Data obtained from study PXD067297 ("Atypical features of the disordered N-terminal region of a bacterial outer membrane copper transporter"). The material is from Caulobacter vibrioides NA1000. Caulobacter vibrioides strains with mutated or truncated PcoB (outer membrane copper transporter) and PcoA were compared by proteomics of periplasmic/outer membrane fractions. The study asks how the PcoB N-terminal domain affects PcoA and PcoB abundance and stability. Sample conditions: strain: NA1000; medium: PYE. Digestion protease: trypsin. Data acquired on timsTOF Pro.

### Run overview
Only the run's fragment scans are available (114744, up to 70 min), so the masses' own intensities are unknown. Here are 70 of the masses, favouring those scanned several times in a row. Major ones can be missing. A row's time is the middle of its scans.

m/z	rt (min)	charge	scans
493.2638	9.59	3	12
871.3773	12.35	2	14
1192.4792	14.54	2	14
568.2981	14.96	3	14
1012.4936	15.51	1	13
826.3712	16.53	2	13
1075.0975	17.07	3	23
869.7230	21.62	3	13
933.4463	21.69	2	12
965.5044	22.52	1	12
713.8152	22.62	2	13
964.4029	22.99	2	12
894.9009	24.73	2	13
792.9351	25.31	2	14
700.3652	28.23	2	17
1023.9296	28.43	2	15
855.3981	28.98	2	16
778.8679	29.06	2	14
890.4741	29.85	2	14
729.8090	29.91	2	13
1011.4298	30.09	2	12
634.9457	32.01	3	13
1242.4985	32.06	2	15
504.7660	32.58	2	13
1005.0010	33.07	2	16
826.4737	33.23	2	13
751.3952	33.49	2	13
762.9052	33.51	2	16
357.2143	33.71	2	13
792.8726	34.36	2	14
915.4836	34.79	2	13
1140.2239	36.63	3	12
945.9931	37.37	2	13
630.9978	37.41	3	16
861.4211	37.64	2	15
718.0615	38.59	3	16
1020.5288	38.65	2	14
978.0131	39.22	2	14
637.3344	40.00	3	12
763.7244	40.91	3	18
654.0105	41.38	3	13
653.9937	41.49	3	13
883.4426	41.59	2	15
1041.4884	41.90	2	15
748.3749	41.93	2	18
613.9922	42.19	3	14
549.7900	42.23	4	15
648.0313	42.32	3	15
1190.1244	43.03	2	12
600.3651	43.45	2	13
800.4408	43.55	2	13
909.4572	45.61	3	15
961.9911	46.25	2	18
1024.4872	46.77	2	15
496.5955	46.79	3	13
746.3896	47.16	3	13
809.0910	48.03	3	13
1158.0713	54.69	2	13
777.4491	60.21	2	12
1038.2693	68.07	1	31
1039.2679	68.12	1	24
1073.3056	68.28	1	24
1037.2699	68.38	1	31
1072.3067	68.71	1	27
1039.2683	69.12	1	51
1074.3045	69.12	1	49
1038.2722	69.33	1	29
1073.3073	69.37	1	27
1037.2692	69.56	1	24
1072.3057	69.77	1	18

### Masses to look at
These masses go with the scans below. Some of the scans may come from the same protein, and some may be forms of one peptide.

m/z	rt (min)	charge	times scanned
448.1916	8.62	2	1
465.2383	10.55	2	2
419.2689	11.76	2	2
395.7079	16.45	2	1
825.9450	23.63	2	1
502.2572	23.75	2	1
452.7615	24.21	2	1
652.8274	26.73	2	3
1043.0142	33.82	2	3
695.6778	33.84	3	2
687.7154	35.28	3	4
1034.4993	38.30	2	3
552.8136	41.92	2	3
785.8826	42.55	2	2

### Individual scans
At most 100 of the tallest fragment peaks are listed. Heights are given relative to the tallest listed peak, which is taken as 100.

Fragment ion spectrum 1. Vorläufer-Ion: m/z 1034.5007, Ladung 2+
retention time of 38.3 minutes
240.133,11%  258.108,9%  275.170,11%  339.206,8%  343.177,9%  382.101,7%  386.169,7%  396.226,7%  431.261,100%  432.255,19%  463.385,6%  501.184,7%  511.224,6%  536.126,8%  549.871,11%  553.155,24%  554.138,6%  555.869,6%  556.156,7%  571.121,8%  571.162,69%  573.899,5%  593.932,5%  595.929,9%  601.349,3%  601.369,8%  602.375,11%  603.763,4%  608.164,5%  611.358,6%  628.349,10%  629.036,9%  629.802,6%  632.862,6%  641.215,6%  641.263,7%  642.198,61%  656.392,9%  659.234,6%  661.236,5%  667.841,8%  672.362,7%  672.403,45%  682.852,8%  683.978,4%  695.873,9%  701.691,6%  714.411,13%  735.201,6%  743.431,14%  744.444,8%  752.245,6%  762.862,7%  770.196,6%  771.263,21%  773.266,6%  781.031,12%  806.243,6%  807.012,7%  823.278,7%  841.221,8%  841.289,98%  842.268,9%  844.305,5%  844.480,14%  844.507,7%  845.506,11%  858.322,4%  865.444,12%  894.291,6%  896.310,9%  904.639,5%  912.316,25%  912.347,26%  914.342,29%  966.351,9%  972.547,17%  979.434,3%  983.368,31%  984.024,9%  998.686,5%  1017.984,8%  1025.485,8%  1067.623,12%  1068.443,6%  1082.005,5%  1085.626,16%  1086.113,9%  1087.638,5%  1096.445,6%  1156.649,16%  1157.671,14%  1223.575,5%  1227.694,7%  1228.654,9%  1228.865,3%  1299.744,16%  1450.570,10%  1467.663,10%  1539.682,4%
Peptide candidates:
  (-17.03)-QDNDDAQAAALQTAAAVGVQK, 0.99
Matched peaks:
mz,ion
431.261,y4
841.289,b8
571.162,b5
642.198,b6
672.403,y7
983.368,b10
912.347,b9
553.155,b5-H2O
972.547,y10
1156.649,y12
1085.626,y11
743.431,y8
844.480,y9
1067.623,y11-H2O
275.170,y2
1467.663,b15
966.351,b10-NH3
1025.485,precursor-H2O++
601.369,y6
1227.694,y13
823.278,b8-H2O
554.138,b5-NH3
752.245,b7-H2O
1096.445,b11

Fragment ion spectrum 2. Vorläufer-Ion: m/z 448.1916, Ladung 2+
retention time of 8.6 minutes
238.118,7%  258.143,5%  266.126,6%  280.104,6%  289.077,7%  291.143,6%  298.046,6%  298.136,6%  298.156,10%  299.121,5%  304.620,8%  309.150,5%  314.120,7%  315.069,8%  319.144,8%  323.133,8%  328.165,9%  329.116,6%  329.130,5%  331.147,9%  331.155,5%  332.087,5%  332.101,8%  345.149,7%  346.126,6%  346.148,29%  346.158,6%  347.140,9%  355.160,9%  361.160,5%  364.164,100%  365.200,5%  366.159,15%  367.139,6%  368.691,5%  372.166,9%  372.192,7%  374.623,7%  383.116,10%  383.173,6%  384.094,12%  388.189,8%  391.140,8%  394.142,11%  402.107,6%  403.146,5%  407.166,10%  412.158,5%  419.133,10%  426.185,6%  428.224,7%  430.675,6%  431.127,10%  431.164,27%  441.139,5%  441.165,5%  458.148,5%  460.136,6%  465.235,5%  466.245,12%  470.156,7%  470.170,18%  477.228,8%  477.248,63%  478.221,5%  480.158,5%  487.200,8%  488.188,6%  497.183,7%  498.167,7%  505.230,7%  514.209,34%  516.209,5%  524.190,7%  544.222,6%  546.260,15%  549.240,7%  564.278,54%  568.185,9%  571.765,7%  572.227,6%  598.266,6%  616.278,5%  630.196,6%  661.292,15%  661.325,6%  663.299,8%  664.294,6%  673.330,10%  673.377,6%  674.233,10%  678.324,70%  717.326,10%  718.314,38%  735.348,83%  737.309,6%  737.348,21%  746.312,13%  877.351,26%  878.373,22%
Peptide candidates:
  C(+57.02)GNSLC(+57.02)GK, 0.99
Matched peaks:
mz,ion
364.164,y3
735.348,y7
678.324,y6
477.248,y4
564.278,y5
718.314,y7-NH3
514.209,b5-H2O
661.292,y6-NH3
674.233,b6-H2O
717.326,y7-H2O
419.133,b4
347.140,y3-NH3
391.140,a4
332.101,b3
402.107,b4-NH3
331.155,y6-NH3++

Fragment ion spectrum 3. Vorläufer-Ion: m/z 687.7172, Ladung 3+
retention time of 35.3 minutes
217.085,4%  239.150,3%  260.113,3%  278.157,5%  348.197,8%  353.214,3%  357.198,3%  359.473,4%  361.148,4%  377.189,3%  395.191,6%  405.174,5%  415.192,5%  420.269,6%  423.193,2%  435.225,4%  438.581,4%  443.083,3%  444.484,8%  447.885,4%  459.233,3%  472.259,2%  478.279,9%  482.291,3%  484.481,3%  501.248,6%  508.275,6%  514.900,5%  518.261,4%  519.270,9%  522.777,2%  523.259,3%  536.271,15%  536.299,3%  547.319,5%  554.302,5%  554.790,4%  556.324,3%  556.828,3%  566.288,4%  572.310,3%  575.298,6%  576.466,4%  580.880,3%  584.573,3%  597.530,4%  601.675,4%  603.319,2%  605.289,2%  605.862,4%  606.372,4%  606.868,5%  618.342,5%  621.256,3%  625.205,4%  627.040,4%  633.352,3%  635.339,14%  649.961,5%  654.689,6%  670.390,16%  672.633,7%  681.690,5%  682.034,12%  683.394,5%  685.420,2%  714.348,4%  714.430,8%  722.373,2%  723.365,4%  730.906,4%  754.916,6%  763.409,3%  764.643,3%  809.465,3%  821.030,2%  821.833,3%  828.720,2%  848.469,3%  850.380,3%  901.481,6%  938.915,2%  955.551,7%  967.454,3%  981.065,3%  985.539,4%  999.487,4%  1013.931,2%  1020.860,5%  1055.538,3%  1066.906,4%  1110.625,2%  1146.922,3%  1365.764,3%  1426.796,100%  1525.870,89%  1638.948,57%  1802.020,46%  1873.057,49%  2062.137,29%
Peptide candidates:
  TSAYLVSEVRPQVSGVIQK, 0.99
Matched peaks:
mz,ion
1426.796,y13
1525.870,y14
1638.948,y15
1873.057,y17
1802.020,y16
670.390,y12++
536.271,b5
635.339,b6
682.034,precursor-NH3+++
478.279,y9++
955.551,y9
754.916,y14-NH3++
395.191,a4
508.275,a5
405.174,b4-H2O
547.319,y10-H2O++
605.862,y11++
435.225,internal SAYL
518.261,b5-H2O
556.828,y10++ iso1
556.324,y10++
722.373,b7
423.193,b4

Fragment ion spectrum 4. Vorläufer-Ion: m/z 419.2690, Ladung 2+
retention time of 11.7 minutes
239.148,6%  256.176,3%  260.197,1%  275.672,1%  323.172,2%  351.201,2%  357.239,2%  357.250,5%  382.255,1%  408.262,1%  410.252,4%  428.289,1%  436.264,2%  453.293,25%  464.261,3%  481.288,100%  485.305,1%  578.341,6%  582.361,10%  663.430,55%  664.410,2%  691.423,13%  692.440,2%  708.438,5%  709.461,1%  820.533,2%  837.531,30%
Peptide candidates:
  VRPGAPIK, 0.99
Matched peaks:
mz,ion
481.288,b5
663.430,a7
837.531,precursor
453.293,a5
691.423,b7
582.361,y6
578.341,b6
239.148,b2-NH3
357.250,y3
410.252,b4
464.261,b5-NH3
256.176,b2
323.172,internal PGAP
382.255,a4
260.197,y2
485.305,y5
428.289,y4

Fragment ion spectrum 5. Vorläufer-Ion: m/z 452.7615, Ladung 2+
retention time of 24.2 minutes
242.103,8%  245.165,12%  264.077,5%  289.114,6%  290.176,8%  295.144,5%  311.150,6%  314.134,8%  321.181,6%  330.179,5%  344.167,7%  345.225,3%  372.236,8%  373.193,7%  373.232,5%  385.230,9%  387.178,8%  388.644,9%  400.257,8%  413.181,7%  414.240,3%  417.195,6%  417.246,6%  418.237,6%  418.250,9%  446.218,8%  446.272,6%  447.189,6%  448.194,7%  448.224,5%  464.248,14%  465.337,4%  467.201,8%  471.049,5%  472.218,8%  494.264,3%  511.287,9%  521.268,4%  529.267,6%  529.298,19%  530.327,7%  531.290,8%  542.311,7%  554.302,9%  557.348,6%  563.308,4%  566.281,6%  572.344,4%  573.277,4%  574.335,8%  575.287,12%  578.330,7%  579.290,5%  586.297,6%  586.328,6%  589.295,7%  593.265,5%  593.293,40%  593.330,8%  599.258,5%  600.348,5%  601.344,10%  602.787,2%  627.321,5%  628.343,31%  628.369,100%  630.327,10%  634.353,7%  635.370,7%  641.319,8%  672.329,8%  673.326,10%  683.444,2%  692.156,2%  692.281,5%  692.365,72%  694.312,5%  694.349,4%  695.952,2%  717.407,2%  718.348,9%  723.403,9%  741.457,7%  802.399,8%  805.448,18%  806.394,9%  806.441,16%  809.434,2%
Peptide candidates:
  VIVEGLM(+15.99)K, 0.98
Matched peaks:
mz,ion
628.369,y6-CH4SO
692.365,y6
593.293,y5
529.298,y5-CH4SO
805.448,y7
464.248,y4
575.287,y5-H2O
400.257,y4-CH4SO

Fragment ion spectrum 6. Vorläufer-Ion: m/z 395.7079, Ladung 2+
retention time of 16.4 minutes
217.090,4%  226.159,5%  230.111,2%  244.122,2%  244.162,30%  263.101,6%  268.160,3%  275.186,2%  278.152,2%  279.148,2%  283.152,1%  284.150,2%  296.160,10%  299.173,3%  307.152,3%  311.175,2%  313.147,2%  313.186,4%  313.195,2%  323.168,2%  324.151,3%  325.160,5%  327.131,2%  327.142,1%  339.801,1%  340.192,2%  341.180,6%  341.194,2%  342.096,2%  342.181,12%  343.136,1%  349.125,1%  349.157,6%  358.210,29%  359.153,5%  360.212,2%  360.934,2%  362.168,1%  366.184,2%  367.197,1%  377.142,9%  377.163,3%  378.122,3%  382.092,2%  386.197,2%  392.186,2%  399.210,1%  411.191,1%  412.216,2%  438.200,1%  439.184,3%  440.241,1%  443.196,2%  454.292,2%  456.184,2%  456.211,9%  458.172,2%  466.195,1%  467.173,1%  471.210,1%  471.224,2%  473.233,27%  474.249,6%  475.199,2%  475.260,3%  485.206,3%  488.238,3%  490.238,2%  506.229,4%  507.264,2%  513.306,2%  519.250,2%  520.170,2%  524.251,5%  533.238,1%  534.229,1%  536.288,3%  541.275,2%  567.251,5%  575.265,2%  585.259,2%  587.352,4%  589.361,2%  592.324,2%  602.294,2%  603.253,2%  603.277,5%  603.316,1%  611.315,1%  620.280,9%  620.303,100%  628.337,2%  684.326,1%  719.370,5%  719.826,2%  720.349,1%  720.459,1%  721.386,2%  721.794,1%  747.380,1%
Peptide candidates:
  AVFDNPK, 0.99
Matched peaks:
mz,ion
620.303,y5
244.162,y2
358.210,y3
473.233,y4
377.142,internal FDN
456.211,y4-NH3
341.180,y3-NH3
263.101,internal FD
603.277,y5-NH3
719.370,y6
602.294,y5-H2O
327.131,internal DNP
362.168,internal VFD

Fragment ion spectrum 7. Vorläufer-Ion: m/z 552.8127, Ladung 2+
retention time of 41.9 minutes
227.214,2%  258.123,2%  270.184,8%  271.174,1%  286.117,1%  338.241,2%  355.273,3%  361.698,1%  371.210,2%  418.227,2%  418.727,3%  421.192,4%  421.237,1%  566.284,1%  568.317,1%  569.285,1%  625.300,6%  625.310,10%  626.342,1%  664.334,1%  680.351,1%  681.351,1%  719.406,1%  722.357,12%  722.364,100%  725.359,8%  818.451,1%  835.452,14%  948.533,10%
Peptide candidates:
  GVLLPGMYVR, 0.90
Matched peaks:
mz,ion
722.364,y6
835.452,y7
625.310,y5
948.533,y8
270.184,b3
418.227,y7++

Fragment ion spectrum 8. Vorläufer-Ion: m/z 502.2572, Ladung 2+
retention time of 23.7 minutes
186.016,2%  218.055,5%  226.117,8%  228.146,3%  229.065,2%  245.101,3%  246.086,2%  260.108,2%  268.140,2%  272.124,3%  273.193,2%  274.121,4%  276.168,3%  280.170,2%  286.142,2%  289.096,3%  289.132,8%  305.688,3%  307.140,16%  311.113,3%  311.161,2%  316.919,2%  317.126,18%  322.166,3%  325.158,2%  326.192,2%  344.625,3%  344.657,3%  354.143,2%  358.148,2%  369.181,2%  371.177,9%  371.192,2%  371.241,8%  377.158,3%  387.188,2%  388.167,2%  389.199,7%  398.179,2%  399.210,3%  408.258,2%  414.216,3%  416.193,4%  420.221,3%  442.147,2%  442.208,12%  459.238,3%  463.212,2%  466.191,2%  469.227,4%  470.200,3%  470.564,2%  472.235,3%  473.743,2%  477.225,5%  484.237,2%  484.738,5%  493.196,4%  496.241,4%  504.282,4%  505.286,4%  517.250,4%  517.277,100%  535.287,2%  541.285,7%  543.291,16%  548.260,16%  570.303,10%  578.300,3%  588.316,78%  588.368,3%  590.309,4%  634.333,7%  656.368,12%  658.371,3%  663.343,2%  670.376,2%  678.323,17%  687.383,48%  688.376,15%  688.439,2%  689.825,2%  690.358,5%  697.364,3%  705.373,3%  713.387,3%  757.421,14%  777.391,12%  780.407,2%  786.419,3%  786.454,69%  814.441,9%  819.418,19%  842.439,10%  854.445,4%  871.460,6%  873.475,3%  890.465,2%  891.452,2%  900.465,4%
Peptide candidates:
  GC(+57.02)VVAPLC(+57.02)K, 0.99
Matched peaks:
mz,ion
517.277,y4
588.316,y5
786.454,y7
687.383,y6
317.126,b3
307.140,y2
442.208,internal APLC(+57.02)
289.132,a3
218.055,b2
416.193,b4
469.227,b5-H2O
274.121,internal LC(+57.02)
697.364,b7
420.221,y3
473.743,y8++
398.179,b4-H2O

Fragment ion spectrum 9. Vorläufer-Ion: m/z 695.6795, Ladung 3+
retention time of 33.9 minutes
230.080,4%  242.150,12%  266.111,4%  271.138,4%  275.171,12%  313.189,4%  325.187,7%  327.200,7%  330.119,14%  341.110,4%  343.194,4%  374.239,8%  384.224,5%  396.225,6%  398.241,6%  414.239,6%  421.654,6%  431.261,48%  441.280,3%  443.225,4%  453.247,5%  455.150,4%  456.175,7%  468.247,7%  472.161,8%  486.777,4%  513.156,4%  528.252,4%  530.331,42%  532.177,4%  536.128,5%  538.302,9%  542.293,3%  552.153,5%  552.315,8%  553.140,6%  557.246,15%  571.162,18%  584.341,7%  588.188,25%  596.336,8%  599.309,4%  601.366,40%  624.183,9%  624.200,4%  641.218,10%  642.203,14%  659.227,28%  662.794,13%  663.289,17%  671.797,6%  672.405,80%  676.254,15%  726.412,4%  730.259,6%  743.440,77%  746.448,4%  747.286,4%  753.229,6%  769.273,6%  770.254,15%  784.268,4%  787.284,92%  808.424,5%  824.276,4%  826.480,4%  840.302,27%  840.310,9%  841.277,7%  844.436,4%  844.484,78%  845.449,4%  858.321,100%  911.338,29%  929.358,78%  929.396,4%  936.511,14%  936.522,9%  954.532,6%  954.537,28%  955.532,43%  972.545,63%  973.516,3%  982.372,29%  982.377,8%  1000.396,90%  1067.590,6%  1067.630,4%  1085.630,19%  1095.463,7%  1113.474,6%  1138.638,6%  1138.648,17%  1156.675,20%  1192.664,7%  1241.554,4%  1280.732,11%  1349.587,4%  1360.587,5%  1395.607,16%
Compared with scan 1, the neutral mass is about 17.03 Da heavier. The peaks in common include scan 1's y4, y6, y7, y8, y9, y10, y11 and y12. Shifted by that mass: that scan's b5 to 588.188, b6 to 659.227, b8 to 858.321, b9 to 929.358, b10 to 1000.396.
Peptide candidates:
  QDNDDAQAAALQTAAAVGVQK, 0.99
Matched peaks:
mz,ion
858.321,b8
787.284,b7
1000.396,b10
672.405,y7
929.358,b9
844.484,y9
743.440,y8
972.545,y10
431.261,y4
530.331,y5
601.366,y6
659.227,b6
954.537,y10-H2O
588.188,b5
1156.675,y12
1085.630,y11
571.162,b5-NH3
1138.648,y12-H2O
1395.607,b14-H2O
770.254,b7-NH3
642.203,b6-NH3
242.150,internal LQ
275.171,y2
1280.732,y14-H2O
641.218,b6-H2O
840.310,b8-H2O
982.377,b10-H2O
374.239,y3
327.200,internal AAAL
325.187,internal LQT-H2O
584.341,y6-NH3
1095.463,b11-H2O
1113.474,b11
769.273,b7-H2O
384.224,internal AALQ
486.777,y10++
343.194,internal LQT
271.138,internal AQA
341.110,b3-NH3
826.480,y9-H2O
313.189,internal ALQ
726.412,y8-NH3
455.150,b4-H2O

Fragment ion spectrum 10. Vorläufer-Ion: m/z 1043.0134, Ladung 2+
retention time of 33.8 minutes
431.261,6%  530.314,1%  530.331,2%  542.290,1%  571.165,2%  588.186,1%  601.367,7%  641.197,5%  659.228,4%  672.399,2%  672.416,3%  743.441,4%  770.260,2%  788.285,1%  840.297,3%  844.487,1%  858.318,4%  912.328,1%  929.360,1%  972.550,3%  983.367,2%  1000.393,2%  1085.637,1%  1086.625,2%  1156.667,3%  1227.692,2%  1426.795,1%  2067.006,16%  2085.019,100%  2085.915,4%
Same neutral mass as scan 9, in a different charge state and at about the same time. Shared peaks include that scan's y5, y6, y7, y8, y9, y10, y11 and y12.
Peptide candidates:
  QDNDDAQAAALQTAAAVGVQK, 0.99
Matched peaks:
mz,ion
2085.019,precursor
601.367,y6
431.261,y4
743.441,y8
858.318,b8
659.228,b6
840.297,b8-H2O
972.550,y10
1156.667,y12
983.367,b10-NH3
770.260,b7-NH3
1227.692,y13
1000.393,b10
672.399,y7
571.165,b5-NH3
530.331,y5
929.360,b9
1085.637,y11
912.328,b9-NH3
844.487,y9
588.186,b5
1426.795,y15

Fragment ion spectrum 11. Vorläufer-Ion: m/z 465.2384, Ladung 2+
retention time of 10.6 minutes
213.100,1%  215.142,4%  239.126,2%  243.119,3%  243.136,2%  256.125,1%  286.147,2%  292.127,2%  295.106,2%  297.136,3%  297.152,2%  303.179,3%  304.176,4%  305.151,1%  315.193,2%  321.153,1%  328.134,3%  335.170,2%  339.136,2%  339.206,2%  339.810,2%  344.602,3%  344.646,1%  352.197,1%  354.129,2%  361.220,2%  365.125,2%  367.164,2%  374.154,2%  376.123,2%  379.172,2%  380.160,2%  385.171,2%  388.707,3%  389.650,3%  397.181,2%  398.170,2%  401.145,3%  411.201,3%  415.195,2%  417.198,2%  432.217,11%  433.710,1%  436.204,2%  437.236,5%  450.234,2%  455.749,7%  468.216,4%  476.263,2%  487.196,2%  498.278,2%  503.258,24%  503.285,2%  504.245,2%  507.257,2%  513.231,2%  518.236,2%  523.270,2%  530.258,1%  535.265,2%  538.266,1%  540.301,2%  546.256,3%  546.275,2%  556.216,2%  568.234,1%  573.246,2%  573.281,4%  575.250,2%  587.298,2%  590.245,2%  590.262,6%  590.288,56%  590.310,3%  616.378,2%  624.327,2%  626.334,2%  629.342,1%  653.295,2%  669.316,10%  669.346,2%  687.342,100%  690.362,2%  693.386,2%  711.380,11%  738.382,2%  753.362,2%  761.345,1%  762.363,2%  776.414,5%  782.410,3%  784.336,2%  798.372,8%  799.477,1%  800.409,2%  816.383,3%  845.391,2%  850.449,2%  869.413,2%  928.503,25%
Peptide candidates:
  LEPSAEQR, 0.99
Matched peaks:
mz,ion
687.342,y6
590.288,y5
503.258,y4
432.217,y3
798.372,y7-H2O
215.142,a2
816.383,y7
303.179,y2
243.136,b2
335.170,y6-H2O++
385.171,internal EPSA
513.231,internal PSAEQ
415.195,y3-NH3

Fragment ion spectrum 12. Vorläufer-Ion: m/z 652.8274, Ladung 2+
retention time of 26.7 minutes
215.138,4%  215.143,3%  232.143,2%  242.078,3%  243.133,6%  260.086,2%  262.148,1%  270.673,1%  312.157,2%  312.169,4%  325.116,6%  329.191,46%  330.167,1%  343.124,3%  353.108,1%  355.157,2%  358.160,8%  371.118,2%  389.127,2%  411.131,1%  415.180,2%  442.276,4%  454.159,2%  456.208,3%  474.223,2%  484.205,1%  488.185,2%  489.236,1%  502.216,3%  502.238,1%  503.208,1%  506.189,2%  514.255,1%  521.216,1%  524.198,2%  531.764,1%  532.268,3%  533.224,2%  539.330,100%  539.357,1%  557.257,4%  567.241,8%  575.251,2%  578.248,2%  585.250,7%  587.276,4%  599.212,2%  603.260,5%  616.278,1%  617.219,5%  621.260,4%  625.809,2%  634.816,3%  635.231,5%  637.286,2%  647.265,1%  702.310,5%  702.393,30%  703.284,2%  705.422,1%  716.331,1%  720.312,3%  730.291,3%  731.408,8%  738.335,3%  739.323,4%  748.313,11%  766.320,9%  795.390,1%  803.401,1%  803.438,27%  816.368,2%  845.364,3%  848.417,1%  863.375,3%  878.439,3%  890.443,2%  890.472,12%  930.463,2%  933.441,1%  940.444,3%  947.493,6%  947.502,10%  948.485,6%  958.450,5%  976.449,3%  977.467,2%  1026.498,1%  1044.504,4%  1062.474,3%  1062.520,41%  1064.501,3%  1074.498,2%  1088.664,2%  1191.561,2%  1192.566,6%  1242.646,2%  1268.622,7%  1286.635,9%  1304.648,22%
Peptide candidates:
  LEDGSTYPIPGR, 0.99
Matched peaks:
mz,ion
539.330,y5
329.191,y3
1062.520,y10
702.393,y6
803.438,y7
1304.648,precursor
890.472,y8
748.313,b7-H2O
766.320,b7
358.160,b3
585.250,b6-H2O
947.493,y9
243.133,b2
958.450,b9-H2O
603.260,b6
442.276,y4
215.138,a2
312.169,y3-NH3
587.276,y11-H2O++
1044.504,y10-H2O
502.216,b5
845.364,b8-H2O
976.449,b9
863.375,b8
242.078,internal DGS-H2O
1191.561,y11
389.127,internal EDGS
260.086,internal DGS
232.143,y2
415.180,b4
930.463,y9-NH3
484.205,b5-H2O
531.764,y10++
330.167,a3

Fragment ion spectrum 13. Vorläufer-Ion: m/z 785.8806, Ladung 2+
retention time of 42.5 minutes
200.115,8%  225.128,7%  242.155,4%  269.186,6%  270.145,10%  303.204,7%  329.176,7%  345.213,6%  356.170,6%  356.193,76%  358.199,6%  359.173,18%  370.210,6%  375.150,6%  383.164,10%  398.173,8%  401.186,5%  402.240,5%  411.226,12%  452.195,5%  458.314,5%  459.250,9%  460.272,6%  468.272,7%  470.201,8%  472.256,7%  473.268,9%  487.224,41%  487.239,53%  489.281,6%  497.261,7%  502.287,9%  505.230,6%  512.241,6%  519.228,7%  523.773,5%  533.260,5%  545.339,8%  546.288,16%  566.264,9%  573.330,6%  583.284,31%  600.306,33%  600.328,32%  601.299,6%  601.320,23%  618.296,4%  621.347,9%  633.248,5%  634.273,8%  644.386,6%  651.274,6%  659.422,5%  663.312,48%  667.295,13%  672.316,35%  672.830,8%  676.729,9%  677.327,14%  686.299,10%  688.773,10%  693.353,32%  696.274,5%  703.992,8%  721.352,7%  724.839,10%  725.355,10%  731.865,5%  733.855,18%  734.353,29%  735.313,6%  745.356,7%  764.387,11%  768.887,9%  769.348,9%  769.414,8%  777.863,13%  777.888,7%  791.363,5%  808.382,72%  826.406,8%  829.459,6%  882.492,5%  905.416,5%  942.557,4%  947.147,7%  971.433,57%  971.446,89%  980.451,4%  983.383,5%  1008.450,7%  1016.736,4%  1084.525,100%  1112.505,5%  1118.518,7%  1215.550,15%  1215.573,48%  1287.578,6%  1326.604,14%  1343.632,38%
Peptide candidates:
  NLQMLYDFSGGPTK, 0.99
Matched peaks:
mz,ion
1084.525,y10
971.446,y9
356.193,b3
808.382,y8
487.239,b4
663.312,y12-H2O++
1215.573,y11
1343.632,y12
672.316,y12++
693.353,y7
583.284,b5-NH3
546.288,y6
1326.604,y12-NH3
459.250,y5
470.201,b4-NH3
1008.450,b8-NH3
345.213,y3
791.363,y8-NH3
402.240,y4
1112.505,b9

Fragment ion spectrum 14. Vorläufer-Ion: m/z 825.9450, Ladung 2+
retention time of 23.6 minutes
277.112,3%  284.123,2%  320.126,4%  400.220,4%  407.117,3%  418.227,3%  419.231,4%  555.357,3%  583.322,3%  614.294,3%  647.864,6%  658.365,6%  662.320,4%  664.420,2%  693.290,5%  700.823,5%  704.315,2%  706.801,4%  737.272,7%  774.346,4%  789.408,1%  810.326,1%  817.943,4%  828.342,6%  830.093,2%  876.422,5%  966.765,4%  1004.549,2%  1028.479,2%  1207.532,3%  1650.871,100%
Peptide candidates:
  GPEPRPVTLGQTVGDK, 0.60
Matched peaks:
mz,ion
1650.871,precursor
658.365,b13-NH3++
400.220,y4-H2O
418.227,y4
284.123,b3
1004.549,b10

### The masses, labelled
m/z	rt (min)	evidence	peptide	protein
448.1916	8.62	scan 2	C(+57.02)GNSLC(+57.02)GK	SN-glycerol-3-phosphate transport ATP-binding protein (A0A0H3C8C3)
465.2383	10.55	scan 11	LEPSAEQR	DNA-binding protein (A0A0H3C6I2)
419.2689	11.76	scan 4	VRPGAPIK	Periplasmic multidrug efflux lipoprotein (A0A0H3C5Q7)
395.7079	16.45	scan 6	AVFDNPK	Periplasmic multidrug efflux lipoprotein (A0A0H3C5Q7)
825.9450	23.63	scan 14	GPEPRPVTLGQTVGDK (uncertain)	Periplasmic multidrug efflux lipoprotein (A0A0H3C5Q7), if the peptide is right
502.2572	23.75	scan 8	GC(+57.02)VVAPLC(+57.02)K	SN-glycerol-3-phosphate transport ATP-binding protein (A0A0H3C8C3)
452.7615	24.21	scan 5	VIVEGLM(+15.99)K	Periplasmic multidrug efflux lipoprotein (A0A0H3C5Q7)
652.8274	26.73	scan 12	LEDGSTYPIPGR	Periplasmic multidrug efflux lipoprotein (A0A0H3C5Q7)
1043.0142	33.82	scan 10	QDNDDAQAAALQTAAAVGVQK	Periplasmic multidrug efflux lipoprotein (A0A0H3C5Q7)
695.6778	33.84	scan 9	QDNDDAQAAALQTAAAVGVQK	Periplasmic multidrug efflux lipoprotein (A0A0H3C5Q7)
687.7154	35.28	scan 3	TSAYLVSEVRPQVSGVIQK	Periplasmic multidrug efflux lipoprotein (A0A0H3C5Q7)
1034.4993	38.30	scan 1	(-17.03)-QDNDDAQAAALQTAAAVGVQK	Periplasmic multidrug efflux lipoprotein (A0A0H3C5Q7)
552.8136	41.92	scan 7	GVLLPGMYVR	Periplasmic multidrug efflux lipoprotein (A0A0H3C5Q7)
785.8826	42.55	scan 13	NLQMLYDFSGGPTK	SN-glycerol-3-phosphate transport ATP-binding protein (A0A0H3C8C3)

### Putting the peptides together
- Scans 1, 3, 4, 5, 6, 7, 9, 10 and 12: 7 peptides of Periplasmic multidrug efflux lipoprotein (CCNA_00851, A0A0H3C5Q7). These scans cover residues 62-80, 143-163, 249-260, 279-295 and 359-374 of its 388 residues. Scan 14 may belong here too.
- Scans 2, 8 and 13: 3 peptides of SN-glycerol-3-phosphate transport ATP-binding protein (CCNA_01592, A0A0H3C8C3). These scans cover residues 45-52, 82-95 and 126-134 of its 142 residues.